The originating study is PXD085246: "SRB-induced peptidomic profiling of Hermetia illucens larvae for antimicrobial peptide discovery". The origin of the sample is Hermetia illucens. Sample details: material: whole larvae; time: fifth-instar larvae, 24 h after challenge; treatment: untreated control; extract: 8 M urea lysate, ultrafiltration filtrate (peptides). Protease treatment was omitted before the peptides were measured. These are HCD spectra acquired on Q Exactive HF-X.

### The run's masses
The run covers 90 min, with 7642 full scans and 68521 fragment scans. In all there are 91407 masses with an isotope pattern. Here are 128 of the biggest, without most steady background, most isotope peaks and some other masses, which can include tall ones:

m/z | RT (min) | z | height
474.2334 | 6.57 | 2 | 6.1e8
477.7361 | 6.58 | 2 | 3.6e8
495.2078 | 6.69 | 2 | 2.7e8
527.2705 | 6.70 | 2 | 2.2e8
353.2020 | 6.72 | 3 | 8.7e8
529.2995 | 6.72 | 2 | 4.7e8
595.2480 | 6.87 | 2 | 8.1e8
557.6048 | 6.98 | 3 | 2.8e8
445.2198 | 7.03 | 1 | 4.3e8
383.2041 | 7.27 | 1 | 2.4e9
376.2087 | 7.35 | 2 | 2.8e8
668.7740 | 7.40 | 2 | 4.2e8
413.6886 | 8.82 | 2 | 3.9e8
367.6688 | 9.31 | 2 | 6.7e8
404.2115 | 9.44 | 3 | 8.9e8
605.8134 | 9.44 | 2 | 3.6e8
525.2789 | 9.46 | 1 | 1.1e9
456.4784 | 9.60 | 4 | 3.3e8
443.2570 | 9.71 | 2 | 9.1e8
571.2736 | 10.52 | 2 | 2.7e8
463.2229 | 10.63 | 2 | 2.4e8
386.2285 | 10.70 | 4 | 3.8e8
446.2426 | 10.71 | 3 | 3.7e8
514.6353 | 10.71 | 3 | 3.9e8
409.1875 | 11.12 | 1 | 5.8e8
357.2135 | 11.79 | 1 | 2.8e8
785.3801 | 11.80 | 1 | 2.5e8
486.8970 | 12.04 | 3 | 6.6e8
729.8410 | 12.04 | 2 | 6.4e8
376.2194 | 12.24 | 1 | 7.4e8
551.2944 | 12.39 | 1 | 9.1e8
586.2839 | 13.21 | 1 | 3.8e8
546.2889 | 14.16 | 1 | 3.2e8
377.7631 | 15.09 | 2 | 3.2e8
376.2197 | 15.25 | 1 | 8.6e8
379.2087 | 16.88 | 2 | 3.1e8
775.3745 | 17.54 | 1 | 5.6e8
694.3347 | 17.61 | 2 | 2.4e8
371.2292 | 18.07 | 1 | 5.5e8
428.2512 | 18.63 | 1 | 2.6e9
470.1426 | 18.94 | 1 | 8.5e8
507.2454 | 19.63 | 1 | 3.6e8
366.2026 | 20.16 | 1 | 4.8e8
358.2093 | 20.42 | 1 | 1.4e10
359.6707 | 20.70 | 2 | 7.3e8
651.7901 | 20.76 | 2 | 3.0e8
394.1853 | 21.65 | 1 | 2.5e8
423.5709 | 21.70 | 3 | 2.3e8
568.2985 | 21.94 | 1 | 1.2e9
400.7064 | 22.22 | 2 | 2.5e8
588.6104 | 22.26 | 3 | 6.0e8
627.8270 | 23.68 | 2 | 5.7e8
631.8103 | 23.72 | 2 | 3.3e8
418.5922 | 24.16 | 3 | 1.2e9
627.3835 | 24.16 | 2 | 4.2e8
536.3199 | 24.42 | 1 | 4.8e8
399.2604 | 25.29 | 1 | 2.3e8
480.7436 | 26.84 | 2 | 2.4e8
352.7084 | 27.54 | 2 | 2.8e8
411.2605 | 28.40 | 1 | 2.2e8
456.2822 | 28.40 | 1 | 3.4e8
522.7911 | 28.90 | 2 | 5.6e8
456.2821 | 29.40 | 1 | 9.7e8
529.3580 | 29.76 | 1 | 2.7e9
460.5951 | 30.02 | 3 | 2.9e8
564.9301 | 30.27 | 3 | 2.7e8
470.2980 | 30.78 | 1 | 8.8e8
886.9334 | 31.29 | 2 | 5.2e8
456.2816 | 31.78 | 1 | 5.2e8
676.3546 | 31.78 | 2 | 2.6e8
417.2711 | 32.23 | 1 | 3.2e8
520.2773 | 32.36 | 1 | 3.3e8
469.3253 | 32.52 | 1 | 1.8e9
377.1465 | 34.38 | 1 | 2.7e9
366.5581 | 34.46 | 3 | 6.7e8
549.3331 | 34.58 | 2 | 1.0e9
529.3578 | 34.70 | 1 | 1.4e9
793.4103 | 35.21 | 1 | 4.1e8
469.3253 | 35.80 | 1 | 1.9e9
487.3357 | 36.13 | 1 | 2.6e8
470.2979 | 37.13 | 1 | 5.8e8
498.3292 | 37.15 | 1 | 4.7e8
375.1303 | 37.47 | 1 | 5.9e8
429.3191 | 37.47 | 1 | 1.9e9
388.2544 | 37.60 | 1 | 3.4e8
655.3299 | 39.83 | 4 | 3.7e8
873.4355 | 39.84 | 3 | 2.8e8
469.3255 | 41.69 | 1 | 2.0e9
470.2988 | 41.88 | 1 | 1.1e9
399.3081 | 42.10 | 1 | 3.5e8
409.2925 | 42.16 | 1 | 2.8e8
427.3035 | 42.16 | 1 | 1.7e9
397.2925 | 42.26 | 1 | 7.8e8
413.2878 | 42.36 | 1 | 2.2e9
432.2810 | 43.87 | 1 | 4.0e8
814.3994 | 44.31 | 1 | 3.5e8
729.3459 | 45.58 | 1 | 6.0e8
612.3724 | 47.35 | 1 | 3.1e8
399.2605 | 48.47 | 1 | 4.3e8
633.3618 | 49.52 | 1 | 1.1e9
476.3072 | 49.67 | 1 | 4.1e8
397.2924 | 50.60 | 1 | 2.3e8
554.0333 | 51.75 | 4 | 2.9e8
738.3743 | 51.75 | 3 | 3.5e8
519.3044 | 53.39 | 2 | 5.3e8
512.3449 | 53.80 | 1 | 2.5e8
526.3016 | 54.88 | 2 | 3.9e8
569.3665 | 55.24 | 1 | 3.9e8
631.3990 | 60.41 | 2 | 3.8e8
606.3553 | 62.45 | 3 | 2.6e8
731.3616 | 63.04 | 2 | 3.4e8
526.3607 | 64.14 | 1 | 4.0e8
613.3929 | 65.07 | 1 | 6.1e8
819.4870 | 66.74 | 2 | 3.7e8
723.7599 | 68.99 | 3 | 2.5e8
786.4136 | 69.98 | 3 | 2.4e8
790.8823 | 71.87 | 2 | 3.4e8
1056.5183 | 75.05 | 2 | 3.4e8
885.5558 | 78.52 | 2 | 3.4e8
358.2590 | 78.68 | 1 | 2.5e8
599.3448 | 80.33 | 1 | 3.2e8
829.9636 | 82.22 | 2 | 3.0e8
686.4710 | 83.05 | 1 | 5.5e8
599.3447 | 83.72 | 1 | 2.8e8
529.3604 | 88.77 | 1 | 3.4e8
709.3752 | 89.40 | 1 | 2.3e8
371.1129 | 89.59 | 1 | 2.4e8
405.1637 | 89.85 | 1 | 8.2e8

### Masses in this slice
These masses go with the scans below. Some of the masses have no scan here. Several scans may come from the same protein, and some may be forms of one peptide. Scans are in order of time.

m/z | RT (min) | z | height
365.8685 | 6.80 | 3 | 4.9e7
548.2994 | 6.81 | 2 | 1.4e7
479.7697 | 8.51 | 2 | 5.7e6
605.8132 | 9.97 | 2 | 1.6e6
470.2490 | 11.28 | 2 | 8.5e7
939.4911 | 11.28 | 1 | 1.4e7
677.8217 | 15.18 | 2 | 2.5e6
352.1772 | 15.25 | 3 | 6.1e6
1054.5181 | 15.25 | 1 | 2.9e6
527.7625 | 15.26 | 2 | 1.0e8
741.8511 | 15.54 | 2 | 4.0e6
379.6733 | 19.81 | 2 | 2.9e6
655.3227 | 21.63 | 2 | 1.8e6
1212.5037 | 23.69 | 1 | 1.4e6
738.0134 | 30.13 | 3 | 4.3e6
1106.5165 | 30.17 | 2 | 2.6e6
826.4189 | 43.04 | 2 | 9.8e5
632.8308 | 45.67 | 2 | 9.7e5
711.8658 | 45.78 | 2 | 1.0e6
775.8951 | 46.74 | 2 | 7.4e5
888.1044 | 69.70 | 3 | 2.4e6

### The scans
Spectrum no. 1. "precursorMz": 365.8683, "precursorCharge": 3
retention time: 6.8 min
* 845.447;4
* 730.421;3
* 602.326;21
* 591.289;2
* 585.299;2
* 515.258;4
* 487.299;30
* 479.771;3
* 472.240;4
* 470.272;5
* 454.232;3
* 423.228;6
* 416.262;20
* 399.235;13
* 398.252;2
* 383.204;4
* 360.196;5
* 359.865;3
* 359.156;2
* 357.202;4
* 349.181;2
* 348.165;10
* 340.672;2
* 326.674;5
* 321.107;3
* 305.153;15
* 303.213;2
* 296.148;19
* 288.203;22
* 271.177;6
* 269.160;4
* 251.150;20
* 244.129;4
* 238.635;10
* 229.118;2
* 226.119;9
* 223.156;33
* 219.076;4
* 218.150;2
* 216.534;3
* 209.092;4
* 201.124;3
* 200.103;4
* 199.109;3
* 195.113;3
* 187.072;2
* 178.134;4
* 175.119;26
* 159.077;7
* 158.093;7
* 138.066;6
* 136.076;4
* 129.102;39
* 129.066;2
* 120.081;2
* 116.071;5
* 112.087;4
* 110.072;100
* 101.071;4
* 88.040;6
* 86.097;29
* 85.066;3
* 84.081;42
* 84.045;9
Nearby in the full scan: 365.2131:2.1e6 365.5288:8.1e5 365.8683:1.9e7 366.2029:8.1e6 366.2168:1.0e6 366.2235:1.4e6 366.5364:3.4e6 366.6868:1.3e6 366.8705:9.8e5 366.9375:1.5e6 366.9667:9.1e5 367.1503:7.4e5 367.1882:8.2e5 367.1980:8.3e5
Proposed peptides:
1. HIDKDAQIR: 0.99
Protein: Uncharacterized protein (HERILL_LOCUS5467, A0A7R8ULW8)
Fragment assignments: 110.072 Imm-H, 84.081 Imm-K-17, 223.156 a2, 487.299 y4, 86.097 Imm-L/I, 175.119 y1, 288.203 y2, 602.326 y5, 251.150 b2, 416.262 y3, 296.148 b5-18^2, 305.153 b5^2, 399.235 y3-17, 348.165 b3-18, 238.635 b4-18^2, 84.045 Imm-Q-17, 159.077 internal DA-28, 158.093 y1-17, 88.040 Imm-D, 423.228 y7^2, 271.177 y2-17, 470.272 y4-17, 360.196 precursor-17^3, 101.071 Imm-Q, 845.447 y7, 357.202 y6-17^2, 244.129 internal DK, 472.240 internal IDKD, 200.103 internal AQ, 112.087 Imm-R-17, 201.124 internal ID-28, 730.421 y6, 359.865 precursor-18^3, 479.771 y8^2, 585.299 y5-17, 187.072 internal DA, 398.252 y3-18, 359.156 internal DKD, 340.672 b6^2, 229.118 internal ID, 591.289 b5-18

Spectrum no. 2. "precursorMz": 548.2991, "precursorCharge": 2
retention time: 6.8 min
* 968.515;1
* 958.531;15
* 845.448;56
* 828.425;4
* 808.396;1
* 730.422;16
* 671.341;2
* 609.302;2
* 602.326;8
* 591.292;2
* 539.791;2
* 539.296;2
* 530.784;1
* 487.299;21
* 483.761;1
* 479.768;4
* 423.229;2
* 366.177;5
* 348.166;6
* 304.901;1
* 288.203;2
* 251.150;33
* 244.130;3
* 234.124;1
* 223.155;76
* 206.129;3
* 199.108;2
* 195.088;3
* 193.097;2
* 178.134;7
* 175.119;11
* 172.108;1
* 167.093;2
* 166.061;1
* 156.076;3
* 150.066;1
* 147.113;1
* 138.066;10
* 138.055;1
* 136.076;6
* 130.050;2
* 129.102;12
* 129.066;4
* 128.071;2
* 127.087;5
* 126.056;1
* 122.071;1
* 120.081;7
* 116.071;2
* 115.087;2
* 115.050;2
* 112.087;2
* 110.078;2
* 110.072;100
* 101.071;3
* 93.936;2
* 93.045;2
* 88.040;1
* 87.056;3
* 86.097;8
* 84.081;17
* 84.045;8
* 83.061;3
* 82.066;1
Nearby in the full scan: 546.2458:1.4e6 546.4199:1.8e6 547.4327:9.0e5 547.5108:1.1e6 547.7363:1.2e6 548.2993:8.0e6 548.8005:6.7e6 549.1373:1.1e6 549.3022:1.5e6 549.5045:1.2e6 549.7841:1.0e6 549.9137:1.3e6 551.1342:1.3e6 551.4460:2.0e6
Same neutral mass as scan 1, at another charge and at about the same time. The peaks in common include that scan's y1, y2, y4, y5, y6, y7, y7^2 and y8^2.
Proposed peptides:
1. HIDKDAQIR: 0.99
Protein: Uncharacterized protein (HERILL_LOCUS5467, A0A7R8ULW8)
Fragment assignments: 110.072 Imm-H, 223.155 a2, 845.448 y7, 251.150 b2, 487.299 y4, 84.081 Imm-K-17, 730.422 y6, 958.531 y8, 175.119 y1, 84.045 Imm-Q-17, 602.326 y5, 86.097 Imm-L/I, 348.166 b3-18, 366.177 b3, 479.768 y8^2, 828.425 y7-17, 244.130 internal DK, 101.071 Imm-Q, 539.296 precursor-18^2, 423.229 y7^2, 539.791 precursor-17^2, 591.292 b5-18, 609.302 b5, 112.087 Imm-R-17, 288.203 y2, 808.396 b7, 88.040 Imm-D

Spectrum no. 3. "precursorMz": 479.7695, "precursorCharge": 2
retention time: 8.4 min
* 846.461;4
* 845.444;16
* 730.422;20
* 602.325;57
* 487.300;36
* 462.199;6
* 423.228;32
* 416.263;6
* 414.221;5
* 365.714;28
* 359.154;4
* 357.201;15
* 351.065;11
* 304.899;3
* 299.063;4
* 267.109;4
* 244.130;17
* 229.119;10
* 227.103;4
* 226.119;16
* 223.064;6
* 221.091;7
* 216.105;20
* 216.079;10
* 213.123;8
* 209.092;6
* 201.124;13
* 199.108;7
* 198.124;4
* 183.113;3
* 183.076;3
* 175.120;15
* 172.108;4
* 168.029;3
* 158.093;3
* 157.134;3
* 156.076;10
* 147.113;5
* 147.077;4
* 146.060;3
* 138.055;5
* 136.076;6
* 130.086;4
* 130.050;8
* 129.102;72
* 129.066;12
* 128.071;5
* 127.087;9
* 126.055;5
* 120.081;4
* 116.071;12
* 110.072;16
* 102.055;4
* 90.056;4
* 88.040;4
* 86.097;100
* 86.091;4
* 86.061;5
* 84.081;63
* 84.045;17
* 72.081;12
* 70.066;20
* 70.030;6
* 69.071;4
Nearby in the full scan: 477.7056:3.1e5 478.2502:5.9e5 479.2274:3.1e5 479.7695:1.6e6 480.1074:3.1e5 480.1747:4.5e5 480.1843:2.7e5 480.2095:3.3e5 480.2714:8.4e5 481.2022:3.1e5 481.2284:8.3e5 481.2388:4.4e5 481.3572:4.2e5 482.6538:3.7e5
Compared with scan 1, this peptide measures about 137.06 Da lighter. Recurring here: scan 1's y1, y3, y4, y5, y6, y7 and y7^2.
Proposed peptides:
1. IDKDAQIR: 0.98
Protein: Uncharacterized protein (HERILL_LOCUS5467, A0A7R8ULW8)
Fragment assignments: 86.097 Imm-L/I, 84.081 Imm-K-17, 602.325 y5, 487.300 y4, 423.228 y7^2, 365.714 y6^2, 730.422 y6, 244.130 internal DK, 84.045 Imm-Q-17, 845.444 y7, 175.120 y1, 357.201 y6-17^2, 201.124 a2, 229.119 b2, 416.263 y3, 414.221 y7-18^2, 359.154 internal DKD, 88.040 Imm-D, 158.093 y1-17

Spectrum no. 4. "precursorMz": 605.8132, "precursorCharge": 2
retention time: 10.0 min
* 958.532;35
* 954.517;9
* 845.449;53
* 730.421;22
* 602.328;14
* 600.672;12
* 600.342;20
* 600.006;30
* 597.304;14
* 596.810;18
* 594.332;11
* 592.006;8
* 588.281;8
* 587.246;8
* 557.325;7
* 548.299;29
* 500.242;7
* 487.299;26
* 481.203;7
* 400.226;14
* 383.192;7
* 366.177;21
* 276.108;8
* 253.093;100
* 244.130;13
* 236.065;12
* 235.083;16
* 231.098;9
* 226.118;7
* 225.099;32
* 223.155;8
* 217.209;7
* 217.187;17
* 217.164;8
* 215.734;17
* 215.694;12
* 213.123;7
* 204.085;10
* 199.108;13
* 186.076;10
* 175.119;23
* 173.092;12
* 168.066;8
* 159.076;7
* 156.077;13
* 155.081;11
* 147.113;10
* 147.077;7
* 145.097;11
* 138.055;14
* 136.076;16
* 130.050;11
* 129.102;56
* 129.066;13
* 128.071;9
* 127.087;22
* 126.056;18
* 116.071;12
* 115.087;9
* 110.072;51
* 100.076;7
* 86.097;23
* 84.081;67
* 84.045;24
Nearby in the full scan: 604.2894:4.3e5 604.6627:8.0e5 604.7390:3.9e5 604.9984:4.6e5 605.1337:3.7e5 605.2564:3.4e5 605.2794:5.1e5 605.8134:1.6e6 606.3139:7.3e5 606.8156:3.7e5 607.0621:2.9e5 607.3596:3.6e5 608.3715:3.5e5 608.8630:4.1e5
Compared with scan 2, the neutral mass is about 115.03 Da heavier. Shared peaks include scan 2's y1, y4, y5, y6, y7 and y8. Moved by the same mass: that scan's b2 to 366.177 (b3 here), b3 to 481.203 (b4 here).
Proposed peptides:
1. DHIDKDAQIR: 0.99
Protein: Uncharacterized protein (HERILL_LOCUS5467, A0A7R8ULW8)
Fragment assignments: 253.093 b2, 84.081 Imm-K-17, 845.449 y7, 110.072 Imm-H, 958.532 y8, 225.099 a2, 548.299 y9^2, 487.299 y4, 84.045 Imm-Q-17, 86.097 Imm-L/I, 175.119 y1, 730.421 y6, 366.177 b3, 596.810 precursor-18^2, 235.083 b2-18, 602.328 y5, 597.304 precursor-17^2, 244.130 internal DK, 481.203 b4

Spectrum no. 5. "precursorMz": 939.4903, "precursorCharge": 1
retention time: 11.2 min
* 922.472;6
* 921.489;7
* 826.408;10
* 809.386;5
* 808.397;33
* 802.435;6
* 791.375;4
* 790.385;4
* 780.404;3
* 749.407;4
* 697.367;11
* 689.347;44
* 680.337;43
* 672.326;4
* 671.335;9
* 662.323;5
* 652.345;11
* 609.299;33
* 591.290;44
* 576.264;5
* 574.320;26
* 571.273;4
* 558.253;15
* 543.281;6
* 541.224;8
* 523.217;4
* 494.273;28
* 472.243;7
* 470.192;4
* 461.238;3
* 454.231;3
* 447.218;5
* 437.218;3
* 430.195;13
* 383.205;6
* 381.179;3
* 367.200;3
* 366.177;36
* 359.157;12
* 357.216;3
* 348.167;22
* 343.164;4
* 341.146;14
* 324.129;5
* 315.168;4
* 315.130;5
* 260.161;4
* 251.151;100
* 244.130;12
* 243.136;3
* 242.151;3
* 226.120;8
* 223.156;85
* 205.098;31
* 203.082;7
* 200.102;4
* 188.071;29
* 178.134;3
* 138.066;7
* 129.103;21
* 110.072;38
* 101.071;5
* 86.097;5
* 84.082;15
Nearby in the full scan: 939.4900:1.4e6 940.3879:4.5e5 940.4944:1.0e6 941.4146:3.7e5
Compared with scan 1, this peptide measures about 156.10 Da lighter. Recurring here: that scan's b2. Moved by the same mass: scan 1's y3 to 260.161 (y2 here), y6 to 574.320 (y5 here), y7 to 689.347 (y6 here).
Proposed peptides:
1. HIDKDAQI: 0.99
Protein: Uncharacterized protein (HERILL_LOCUS5467, A0A7R8ULW8)
Fragment assignments: 251.151 b2, 223.156 a2, 689.347 y6, 591.290 b5-18, 680.337 b6, 110.072 Imm-H, 366.177 b3, 808.397 b7, 609.299 b5, 494.273 b4, 574.320 y5, 84.082 Imm-K-17, 430.195 internal DKDA, 359.157 internal DKD, 244.130 internal DK, 652.345 a6, 671.335 y6-18, 472.243 internal IDKD, 921.489 precursor-18, 922.472 precursor-17, 802.435 y7, 315.130 internal DAQ, 101.071 Imm-Q, 662.323 b6-18, 86.097 Imm-L/I, 200.102 internal AQ, 791.375 b7-17, 790.385 b7-18, 260.161 y2, 315.168 internal KDA, 672.326 y6-17, 780.404 a7, 242.151 y2-18, 357.216 internal IDK

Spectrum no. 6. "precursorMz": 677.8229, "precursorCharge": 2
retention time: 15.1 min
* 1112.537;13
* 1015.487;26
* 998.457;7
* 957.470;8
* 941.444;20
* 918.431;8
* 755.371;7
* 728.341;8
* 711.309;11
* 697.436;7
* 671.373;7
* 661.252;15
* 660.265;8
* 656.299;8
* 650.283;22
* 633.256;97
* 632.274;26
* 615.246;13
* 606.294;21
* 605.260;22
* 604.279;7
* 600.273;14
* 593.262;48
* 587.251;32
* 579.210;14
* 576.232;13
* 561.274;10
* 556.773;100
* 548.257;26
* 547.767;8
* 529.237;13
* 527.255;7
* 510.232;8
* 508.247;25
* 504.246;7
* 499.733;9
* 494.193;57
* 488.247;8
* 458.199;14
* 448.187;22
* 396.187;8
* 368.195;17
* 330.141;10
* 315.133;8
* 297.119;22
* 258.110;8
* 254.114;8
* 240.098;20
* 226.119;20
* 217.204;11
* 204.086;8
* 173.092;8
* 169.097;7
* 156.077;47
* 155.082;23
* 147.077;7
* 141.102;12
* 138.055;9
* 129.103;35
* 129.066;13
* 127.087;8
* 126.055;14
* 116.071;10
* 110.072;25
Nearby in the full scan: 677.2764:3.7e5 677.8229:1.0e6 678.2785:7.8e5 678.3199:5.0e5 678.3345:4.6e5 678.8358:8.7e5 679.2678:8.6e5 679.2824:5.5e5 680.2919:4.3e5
Proposed peptides:
1. EQGVGGVQAAGASSH: 0.99
Protein: Uncharacterized protein (HERILL_LOCUS5467, A0A7R8ULW8)
Fragment assignments: 156.077 y1, 110.072 Imm-H, 297.119 b3-18, 941.444 y11, 240.098 b2-18, 458.199 y5, 600.273 y7, 1112.537 b13, 529.237 y6, 711.309 y8-17, 330.141 y3, 396.187 b4-18, 315.133 b3, 258.110 b2, 510.232 b6-18, 728.341 y8, 755.371 b8

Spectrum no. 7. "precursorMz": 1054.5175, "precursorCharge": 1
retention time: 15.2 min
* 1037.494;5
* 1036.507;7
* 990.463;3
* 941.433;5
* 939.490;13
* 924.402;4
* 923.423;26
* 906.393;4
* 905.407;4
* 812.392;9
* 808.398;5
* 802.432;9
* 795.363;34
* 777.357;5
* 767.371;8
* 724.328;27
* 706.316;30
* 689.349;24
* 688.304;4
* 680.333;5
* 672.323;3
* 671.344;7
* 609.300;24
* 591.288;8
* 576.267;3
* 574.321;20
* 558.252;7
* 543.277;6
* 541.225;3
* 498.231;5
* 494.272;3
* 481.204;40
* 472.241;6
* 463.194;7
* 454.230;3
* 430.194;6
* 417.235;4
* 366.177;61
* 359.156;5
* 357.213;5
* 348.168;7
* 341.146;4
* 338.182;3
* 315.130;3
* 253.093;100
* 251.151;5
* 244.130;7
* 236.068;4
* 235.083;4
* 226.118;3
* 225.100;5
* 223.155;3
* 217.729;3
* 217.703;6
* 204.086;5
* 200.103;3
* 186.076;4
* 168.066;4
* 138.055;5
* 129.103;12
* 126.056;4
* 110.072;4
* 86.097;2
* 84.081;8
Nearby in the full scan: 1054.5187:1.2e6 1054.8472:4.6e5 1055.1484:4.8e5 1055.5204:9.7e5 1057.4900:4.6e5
Against scan 5, this peptide measures about 115.03 Da heavier. Recurring here: scan 5's y5, y6 and y7. Moved by the same mass: scan 5's b2 to 366.177 (b3 here), b3 to 481.204 (b4 here), b4 to 609.300 (b5 here), b5 to 724.328 (b6 here), b6 to 795.363 (b7 here).
Proposed peptides:
1. DHIDKDAQI: 0.99
Protein: Uncharacterized protein (HERILL_LOCUS5467, A0A7R8ULW8)
Fragment assignments: 253.093 b2, 366.177 b3, 481.204 b4, 795.363 b7, 706.316 b6-18, 724.328 b6, 923.423 b8, 689.349 y6, 609.300 b5, 574.321 y5, 939.490 y8, 802.432 y7, 591.288 b5-18, 767.371 a7, 84.081 Imm-K-17, 1036.507 precursor-18, 463.194 b4-18, 244.130 internal DK, 472.241 internal IDKD, 430.194 internal DKDA, 1037.494 precursor-17, 251.151 internal HI, 357.213 internal IDK, 225.100 a2, 777.357 b7-18, 359.156 internal DKD, 110.072 Imm-H, 906.393 b8-17, 905.407 b8-18, 315.130 internal DAQ, 672.323 y6-17, 200.103 internal AQ, 223.155 internal HI-28, 494.272 internal HIDK, 338.182 a3, 86.097 Imm-L/I

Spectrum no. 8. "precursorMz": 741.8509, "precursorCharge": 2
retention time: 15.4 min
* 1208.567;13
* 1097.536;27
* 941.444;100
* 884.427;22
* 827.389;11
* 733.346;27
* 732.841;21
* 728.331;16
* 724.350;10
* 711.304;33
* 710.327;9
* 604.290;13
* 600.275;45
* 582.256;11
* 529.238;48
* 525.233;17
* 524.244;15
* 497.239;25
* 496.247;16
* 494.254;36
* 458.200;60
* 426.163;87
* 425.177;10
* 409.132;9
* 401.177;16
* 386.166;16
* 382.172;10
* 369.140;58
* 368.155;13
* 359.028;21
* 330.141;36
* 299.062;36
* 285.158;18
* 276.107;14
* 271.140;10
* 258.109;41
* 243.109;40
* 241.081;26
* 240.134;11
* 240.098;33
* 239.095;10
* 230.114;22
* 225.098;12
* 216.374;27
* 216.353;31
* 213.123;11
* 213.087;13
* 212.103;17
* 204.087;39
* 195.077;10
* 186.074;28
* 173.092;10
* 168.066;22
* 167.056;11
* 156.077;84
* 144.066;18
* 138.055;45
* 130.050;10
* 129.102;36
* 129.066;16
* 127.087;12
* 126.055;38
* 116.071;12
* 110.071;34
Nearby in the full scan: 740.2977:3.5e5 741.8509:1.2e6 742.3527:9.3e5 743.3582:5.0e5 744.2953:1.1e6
Compared with scan 6, this peptide measures about 128.06 Da heavier. Shared peaks include that scan's y1, y3, y5, y6, y7, y8 and y11. Shifted by that mass: that scan's b2 to 386.166 (b3 here).
Proposed peptides:
1. QEQGVGGVQAAGASSH: 0.99
Protein: Uncharacterized protein (HERILL_LOCUS5467, A0A7R8ULW8)
Fragment assignments: 941.444 y11, 426.163 b4-17, 156.077 y1, 458.200 y5, 369.140 b3-17, 529.238 y6, 600.275 y7, 258.109 b2, 243.109 y2, 330.141 y3, 110.071 Imm-H, 240.098 b2-18, 711.304 y8-17, 1097.536 y13, 733.346 precursor-17^2, 241.081 b2-17, 230.114 a2, 884.427 y10, 732.841 precursor-18^2, 285.158 internal QGV, 525.233 b5-17, 386.166 b3, 129.066 internal AG, 401.177 y4, 728.331 y8, 524.244 b5-18, 604.290 y14-18^2, 368.155 b3-18, 1208.567 y14-17, 225.098 y2-18, 582.256 b6-17, 271.140 internal QAA, 425.177 b4-18, 710.327 y8-18

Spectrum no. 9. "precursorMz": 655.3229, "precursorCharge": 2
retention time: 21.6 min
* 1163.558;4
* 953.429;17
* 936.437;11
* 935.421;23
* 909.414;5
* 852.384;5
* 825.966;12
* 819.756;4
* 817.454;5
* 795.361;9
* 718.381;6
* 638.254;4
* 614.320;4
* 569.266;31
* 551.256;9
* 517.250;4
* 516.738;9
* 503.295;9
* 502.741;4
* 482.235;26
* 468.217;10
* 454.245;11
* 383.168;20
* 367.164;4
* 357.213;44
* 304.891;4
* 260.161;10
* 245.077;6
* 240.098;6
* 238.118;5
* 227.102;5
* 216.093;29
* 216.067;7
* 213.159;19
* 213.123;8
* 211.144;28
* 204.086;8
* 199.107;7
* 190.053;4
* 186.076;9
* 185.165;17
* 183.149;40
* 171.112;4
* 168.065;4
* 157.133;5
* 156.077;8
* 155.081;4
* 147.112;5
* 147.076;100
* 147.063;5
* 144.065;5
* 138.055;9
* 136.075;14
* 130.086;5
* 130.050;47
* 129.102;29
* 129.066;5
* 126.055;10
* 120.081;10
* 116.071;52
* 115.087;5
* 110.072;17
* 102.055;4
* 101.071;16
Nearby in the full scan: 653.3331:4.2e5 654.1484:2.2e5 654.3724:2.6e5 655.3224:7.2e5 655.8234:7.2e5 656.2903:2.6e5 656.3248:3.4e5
Proposed peptides:
1. ASSHVSPEGTPIQ: 0.99
Protein: Uncharacterized protein (HERILL_LOCUS5467, A0A7R8ULW8)
Fragment assignments: 147.076 y1, 130.050 y1-17, 357.213 y3, 183.149 internal PI-28, 569.266 b6, 211.144 internal PI, 482.235 b5, 935.421 b10-18, 383.168 b4, 953.429 b10, 110.072 Imm-H, 101.071 Imm-Q, 260.161 y2, 468.217 b10-18^2, 795.361 b8, 551.256 b6-18, 516.738 b11-18^2, 199.107 internal TP, 129.066 y1-18, 852.384 b9, 227.102 internal PE, 102.055 Imm-E, 1163.558 b12, 171.112 internal TP-28

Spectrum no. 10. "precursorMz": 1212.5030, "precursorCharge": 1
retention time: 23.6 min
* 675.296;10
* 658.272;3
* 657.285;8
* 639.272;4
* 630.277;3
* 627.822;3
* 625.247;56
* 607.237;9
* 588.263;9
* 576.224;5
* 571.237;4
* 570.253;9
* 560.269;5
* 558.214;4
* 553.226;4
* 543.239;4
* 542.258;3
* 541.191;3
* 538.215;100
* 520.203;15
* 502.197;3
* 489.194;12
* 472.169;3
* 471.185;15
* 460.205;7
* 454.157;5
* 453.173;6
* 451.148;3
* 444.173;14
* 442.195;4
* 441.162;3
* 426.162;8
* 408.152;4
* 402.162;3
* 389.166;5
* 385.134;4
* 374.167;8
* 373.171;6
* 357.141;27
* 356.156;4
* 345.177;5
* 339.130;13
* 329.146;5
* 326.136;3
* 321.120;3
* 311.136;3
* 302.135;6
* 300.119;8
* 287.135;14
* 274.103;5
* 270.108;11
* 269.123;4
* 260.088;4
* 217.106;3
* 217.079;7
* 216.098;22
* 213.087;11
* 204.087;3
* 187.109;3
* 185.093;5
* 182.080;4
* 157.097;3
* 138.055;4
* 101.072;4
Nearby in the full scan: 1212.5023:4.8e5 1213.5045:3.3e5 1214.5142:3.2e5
Proposed peptides:
1. SQASDVSPDGSY: 0.99
Protein: Uncharacterized protein (HERILL_LOCUS5467, A0A7R8ULW8)
Fragment assignments: 538.215 y5, 625.247 y6, 357.141 internal SPDG, 216.098 b2, 287.135 b3, 489.194 b5, 213.087 internal PD, 270.108 internal PDG, 675.296 b7, 607.237 y6-18, 570.253 b6-18, 588.263 b6, 374.167 b4, 657.285 b7-18, 300.119 internal SPD, 302.135 internal SDV, 373.171 internal ASDV, 185.093 internal SP, 389.166 internal SDVS, 274.103 internal ASD, 560.269 a6, 571.237 b6-17, 101.072 Imm-Q, 260.088 internal DGS, 182.080 y1, 326.136 y3, 187.109 internal VS, 402.162 internal QASD, 658.272 b7-17, 157.097 internal SP-28, 441.162 y4

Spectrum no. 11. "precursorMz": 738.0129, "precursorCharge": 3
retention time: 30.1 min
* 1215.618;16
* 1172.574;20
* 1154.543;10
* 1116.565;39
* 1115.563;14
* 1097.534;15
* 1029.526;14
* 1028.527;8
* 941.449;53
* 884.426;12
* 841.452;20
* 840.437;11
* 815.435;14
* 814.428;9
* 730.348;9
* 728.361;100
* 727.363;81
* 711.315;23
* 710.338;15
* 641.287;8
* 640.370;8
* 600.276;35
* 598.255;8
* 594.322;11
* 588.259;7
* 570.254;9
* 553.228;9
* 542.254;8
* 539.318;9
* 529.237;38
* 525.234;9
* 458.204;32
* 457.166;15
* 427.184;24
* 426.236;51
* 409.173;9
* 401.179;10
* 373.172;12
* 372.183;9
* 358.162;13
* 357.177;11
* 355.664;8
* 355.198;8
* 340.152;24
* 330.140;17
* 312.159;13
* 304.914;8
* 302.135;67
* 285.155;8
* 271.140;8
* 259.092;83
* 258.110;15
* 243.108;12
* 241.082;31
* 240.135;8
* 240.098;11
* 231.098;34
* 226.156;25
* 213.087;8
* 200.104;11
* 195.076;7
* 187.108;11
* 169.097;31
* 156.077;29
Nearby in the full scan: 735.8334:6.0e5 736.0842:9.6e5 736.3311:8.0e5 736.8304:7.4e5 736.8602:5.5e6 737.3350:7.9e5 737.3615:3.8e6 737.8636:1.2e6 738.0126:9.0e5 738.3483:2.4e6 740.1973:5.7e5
Relative to scan 8, the neutral mass is about 729.33 Da heavier. The peaks in common include that scan's y3, y4, y5, y6, y7, y10, y11 and y13.
Proposed peptides:
1. ESSNGIAAQEQGVGGVQAAGASSH: 0.99
Protein: Uncharacterized protein (HERILL_LOCUS5467, A0A7R8ULW8)
Fragment assignments: 941.449 y11, 529.237 y6, 600.276 y7, 458.204 y5, 156.077 y1, 711.315 y8-17, 330.140 y3, 1097.534 y13, 457.166 b5-18, 243.108 y2, 884.426 y10, 200.104 internal AAG, 401.179 y4, 730.348 b8, 570.254 b6-18, 641.287 b7-18, 355.664 y8-18^2, 285.155 internal NGI, 271.140 internal AAQ, 588.259 b6
Likely interfering peptide: EEVSSTLPKEAPAD, charge 2, m/z 736.86; its peaks: 259.092 b2, 302.135 y3, 358.162 b3, 373.172 y4, 727.363 y7, 1028.527 y10, 1115.563 y11

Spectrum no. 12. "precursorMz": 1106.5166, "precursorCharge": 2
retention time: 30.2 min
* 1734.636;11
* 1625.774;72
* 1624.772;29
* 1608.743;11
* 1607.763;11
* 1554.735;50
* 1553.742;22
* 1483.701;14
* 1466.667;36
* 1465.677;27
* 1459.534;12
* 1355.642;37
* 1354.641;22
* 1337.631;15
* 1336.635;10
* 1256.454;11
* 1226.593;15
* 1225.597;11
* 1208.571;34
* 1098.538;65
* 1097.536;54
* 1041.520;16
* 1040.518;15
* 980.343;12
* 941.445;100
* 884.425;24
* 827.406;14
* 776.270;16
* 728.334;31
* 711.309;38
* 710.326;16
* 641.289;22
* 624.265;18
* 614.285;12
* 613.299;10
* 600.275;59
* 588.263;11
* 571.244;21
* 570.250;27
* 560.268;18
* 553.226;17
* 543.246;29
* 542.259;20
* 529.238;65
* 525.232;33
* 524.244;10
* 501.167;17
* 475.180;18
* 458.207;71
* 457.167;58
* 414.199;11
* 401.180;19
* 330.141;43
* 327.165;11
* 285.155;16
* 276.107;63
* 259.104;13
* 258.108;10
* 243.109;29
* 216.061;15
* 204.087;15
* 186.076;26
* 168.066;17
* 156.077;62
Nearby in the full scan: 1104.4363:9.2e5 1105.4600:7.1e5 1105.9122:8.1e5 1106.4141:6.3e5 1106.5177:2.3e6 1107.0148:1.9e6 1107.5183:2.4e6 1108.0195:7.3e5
Same neutral mass as scan 11, in a different charge state and at about the same time. The peaks in common include scan 11's y3, y4, y5, y6, y7, y10, y11 and y13.
Proposed peptides:
1. ESSNGIAAQEQGVGGVQAAGASSH: 0.99
Protein: Uncharacterized protein (HERILL_LOCUS5467, A0A7R8ULW8)
Fragment assignments: 941.445 y11, 458.207 y5, 529.238 y6, 1098.538 y13 M+1, 156.077 y1, 600.275 y7, 457.167 b5-18, 1097.536 y13, 330.141 y3, 711.309 y8-17, 1208.571 y14-17, 728.334 y8, 1624.772 y18, 243.109 y2, 570.250 b6-18, 1465.677 y16-17, 884.425 y10, 1553.742 y17, 1354.641 y15, 641.289 b7-18, 571.244 b6-17, 401.180 y4, 475.180 b5, 560.268 a6, 285.155 internal NGI, 1041.520 y12 M+1, 710.326 y8-18, 1040.518 y12, 1226.593 y14 M+1, 1337.631 y15-18 M+1, 827.406 y9, 259.104 internal SNG, 588.263 b6, 1225.597 y14, 414.199 internal EQGV, 1607.763 y18-17, 1336.635 y15-18, 613.299 y14^2, 258.108 internal QE

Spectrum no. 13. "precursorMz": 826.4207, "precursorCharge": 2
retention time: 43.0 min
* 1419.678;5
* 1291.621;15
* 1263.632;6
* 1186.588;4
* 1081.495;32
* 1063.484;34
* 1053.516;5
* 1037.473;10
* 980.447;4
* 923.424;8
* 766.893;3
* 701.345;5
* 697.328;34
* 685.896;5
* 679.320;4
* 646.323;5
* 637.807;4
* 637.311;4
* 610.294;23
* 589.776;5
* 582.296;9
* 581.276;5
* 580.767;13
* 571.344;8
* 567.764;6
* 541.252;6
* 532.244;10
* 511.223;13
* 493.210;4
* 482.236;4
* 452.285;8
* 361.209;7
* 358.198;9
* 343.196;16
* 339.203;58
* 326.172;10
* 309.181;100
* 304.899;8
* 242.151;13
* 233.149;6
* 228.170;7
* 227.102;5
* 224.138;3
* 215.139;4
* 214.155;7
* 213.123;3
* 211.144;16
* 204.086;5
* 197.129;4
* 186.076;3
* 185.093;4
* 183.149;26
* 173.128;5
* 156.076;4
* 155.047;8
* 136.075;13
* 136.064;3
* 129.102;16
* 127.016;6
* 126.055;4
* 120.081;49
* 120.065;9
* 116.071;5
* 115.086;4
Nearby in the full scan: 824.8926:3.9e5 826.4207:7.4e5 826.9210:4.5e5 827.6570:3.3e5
Proposed peptides:
1. AGASSHVSPEGTPIQLT: 0.99
Protein: Uncharacterized protein (HERILL_LOCUS5467, A0A7R8ULW8)
Fragment assignments: 339.203 internal PIQ, 1063.484 b12-18, 697.328 b8, 1081.495 b12, 610.294 b7, 343.196 y3-18, 1291.621 b14, 580.767 b13-18^2, 511.223 b6, 532.244 b12-18^2, 582.296 a7, 120.065 y1, 452.285 internal PIQL, 923.424 b10, 571.344 y5, 361.209 y3, 233.149 y2, 541.252 b12^2, 1263.632 a14, 589.776 b13^2, 1419.678 b15, 646.323 b14^2, 701.345 b15-18^2, 980.447 b11, 215.139 y2-18, 493.210 b6-18, 679.320 b8-18, 637.807 b14-18^2 M+1, 637.311 b14-18^2, 766.893 b16^2

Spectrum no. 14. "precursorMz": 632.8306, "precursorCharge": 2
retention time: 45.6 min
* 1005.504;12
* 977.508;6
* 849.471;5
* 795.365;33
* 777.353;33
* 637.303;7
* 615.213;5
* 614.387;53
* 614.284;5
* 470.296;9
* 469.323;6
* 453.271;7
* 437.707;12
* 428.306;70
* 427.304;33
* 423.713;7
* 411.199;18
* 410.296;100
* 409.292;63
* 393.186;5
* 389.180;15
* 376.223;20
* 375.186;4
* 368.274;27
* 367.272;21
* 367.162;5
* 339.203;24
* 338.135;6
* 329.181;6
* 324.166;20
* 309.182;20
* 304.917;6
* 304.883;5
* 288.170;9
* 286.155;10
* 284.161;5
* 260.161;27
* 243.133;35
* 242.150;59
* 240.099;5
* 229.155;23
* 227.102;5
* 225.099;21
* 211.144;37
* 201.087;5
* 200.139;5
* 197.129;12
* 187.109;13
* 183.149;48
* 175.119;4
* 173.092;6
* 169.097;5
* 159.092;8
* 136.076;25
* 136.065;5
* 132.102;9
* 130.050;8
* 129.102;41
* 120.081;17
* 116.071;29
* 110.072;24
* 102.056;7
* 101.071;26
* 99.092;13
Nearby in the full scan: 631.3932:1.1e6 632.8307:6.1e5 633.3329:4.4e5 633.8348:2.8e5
Proposed peptides:
1. SHVSPEGTPIQL: 0.99
Protein: Uncharacterized protein (HERILL_LOCUS5467, A0A7R8ULW8)
Fragment assignments: 242.150 y2-18, 243.133 y2-17, 795.365 b8, 777.353 b8-18, 260.161 y2, 101.071 Imm-Q, 339.203 internal PIQ, 110.072 Imm-H, 225.099 b2, 324.166 b3, 411.199 b4, 389.180 b8-18^2, 437.707 b9-18^2, 1005.504 b10, 470.296 y4, 132.102 y1, 102.056 Imm-E, 453.271 y4-17, 977.508 a10, 284.161 internal VSP, 393.186 b4-18

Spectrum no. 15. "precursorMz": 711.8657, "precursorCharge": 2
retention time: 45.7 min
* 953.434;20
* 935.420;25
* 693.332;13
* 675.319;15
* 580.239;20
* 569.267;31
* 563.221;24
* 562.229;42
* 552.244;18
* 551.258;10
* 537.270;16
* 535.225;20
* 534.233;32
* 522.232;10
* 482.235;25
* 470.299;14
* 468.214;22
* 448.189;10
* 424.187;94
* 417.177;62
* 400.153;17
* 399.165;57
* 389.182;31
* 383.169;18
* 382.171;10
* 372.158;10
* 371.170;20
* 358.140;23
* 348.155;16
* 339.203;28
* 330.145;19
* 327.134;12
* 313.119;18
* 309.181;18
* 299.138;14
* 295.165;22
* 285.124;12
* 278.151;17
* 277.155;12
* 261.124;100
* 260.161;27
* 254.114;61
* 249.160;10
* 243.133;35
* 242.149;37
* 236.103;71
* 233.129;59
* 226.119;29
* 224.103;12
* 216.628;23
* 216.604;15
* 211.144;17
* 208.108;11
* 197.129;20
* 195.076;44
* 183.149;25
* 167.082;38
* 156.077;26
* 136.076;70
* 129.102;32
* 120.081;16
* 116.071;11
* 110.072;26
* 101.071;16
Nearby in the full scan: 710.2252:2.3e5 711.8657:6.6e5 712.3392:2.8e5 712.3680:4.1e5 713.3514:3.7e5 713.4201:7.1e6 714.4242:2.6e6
Against scan 9, this peptide measures about 113.09 Da heavier. Recurring here: that scan's b4, b5, b6 and b10. Moved by the same mass: that scan's y1 to 260.161 (y2 here), y3 to 470.299 (y4 here).
Proposed peptides:
1. ASSHVSPEGTPIQL: 0.90
Protein: Uncharacterized protein (HERILL_LOCUS5467, A0A7R8ULW8)
Fragment assignments: 242.149 y2-18, 243.133 y2-17, 389.182 b8-18^2, 569.267 b6, 260.161 y2, 110.072 Imm-H, 935.420 b10-18, 482.235 b5, 468.214 b10-18^2, 953.434 b10, 383.169 b4, 101.071 Imm-Q, 470.299 y4, 551.258 b6-18

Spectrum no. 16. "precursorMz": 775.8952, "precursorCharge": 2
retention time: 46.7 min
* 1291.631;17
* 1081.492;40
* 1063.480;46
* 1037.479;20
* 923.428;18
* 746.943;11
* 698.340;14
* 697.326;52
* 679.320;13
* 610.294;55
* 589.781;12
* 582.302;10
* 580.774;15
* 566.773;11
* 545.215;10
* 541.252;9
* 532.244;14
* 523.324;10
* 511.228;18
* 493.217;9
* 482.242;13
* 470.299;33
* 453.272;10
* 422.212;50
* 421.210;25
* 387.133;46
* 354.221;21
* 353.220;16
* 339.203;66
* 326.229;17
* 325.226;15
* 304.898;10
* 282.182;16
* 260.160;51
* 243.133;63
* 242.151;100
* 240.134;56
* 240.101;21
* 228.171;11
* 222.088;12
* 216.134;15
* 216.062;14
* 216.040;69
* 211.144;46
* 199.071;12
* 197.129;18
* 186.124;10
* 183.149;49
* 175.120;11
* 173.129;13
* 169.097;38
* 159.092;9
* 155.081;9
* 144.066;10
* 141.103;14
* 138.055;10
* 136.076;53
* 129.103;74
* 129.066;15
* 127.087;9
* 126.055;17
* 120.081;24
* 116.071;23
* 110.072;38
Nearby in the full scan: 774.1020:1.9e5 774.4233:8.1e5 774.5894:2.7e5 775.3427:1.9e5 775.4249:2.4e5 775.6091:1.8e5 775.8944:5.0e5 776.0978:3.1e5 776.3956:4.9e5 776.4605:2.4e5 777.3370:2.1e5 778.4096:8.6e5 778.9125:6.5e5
Relative to scan 13, the neutral mass is about 101.05 Da lighter. Shared peaks include that scan's b6, b7, b8, b10, b12, b12^2, b13^2 and b14. Shifted by that mass: that scan's y3 to 260.160 (y2 here), y5 to 470.299 (y4 here).
Proposed peptides:
1. AGASSHVSPEGTPIQL: 0.99
Protein: Uncharacterized protein (HERILL_LOCUS5467, A0A7R8ULW8)
Fragment assignments: 242.151 y2-18, 339.203 internal PIQ, 243.133 y2-17, 610.294 b7, 697.326 b8, 260.160 y2, 1063.480 b12-18, 1081.492 b12, 110.072 Imm-H, 470.299 y4, 511.228 b6, 923.428 b10, 1291.631 b14, 580.774 b13-18^2, 129.066 b2, 532.244 b12-18^2, 679.320 b8-18, 589.781 b13^2, 453.272 y4-17, 582.302 a7, 493.217 b6-18, 541.252 b12^2

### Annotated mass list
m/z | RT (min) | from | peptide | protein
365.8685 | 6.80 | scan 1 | HIDKDAQIR | Uncharacterized protein (A0A7R8ULW8)
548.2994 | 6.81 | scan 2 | HIDKDAQIR | Uncharacterized protein (A0A7R8ULW8)
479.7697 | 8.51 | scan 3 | IDKDAQIR | Uncharacterized protein (A0A7R8ULW8)
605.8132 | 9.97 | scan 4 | DHIDKDAQIR | Uncharacterized protein (A0A7R8ULW8)
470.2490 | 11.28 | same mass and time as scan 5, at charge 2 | HIDKDAQI | Uncharacterized protein (A0A7R8ULW8)
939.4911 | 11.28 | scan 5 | HIDKDAQI | Uncharacterized protein (A0A7R8ULW8)
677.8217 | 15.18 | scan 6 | EQGVGGVQAAGASSH | Uncharacterized protein (A0A7R8ULW8)
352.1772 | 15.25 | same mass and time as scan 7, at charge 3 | DHIDKDAQI | Uncharacterized protein (A0A7R8ULW8)
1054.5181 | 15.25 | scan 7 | DHIDKDAQI | Uncharacterized protein (A0A7R8ULW8)
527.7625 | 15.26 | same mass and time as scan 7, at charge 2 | DHIDKDAQI | Uncharacterized protein (A0A7R8ULW8)
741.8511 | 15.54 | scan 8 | QEQGVGGVQAAGASSH | Uncharacterized protein (A0A7R8ULW8)
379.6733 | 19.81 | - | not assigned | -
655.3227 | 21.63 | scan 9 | ASSHVSPEGTPIQ | Uncharacterized protein (A0A7R8ULW8)
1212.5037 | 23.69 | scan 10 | SQASDVSPDGSY | Uncharacterized protein (A0A7R8ULW8)
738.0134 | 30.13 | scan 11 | ESSNGIAAQEQGVGGVQAAGASSH | Uncharacterized protein (A0A7R8ULW8)
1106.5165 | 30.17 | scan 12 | ESSNGIAAQEQGVGGVQAAGASSH | Uncharacterized protein (A0A7R8ULW8)
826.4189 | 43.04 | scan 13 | AGASSHVSPEGTPIQLT | Uncharacterized protein (A0A7R8ULW8)
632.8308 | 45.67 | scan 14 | SHVSPEGTPIQL | Uncharacterized protein (A0A7R8ULW8)
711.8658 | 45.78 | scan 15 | ASSHVSPEGTPIQL | Uncharacterized protein (A0A7R8ULW8)
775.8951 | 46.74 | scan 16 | AGASSHVSPEGTPIQL | Uncharacterized protein (A0A7R8ULW8)
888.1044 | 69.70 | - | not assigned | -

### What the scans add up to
- Scans 1, 2, 3, 4, 5, 6, 7, 8, 9, 10, 11, 12, 13, 14, 15 and 16: 14 peptides of Uncharacterized protein (HERILL_LOCUS5467, A0A7R8ULW8). These scans cover residues 17-38 and 43-77 of its 126 residues.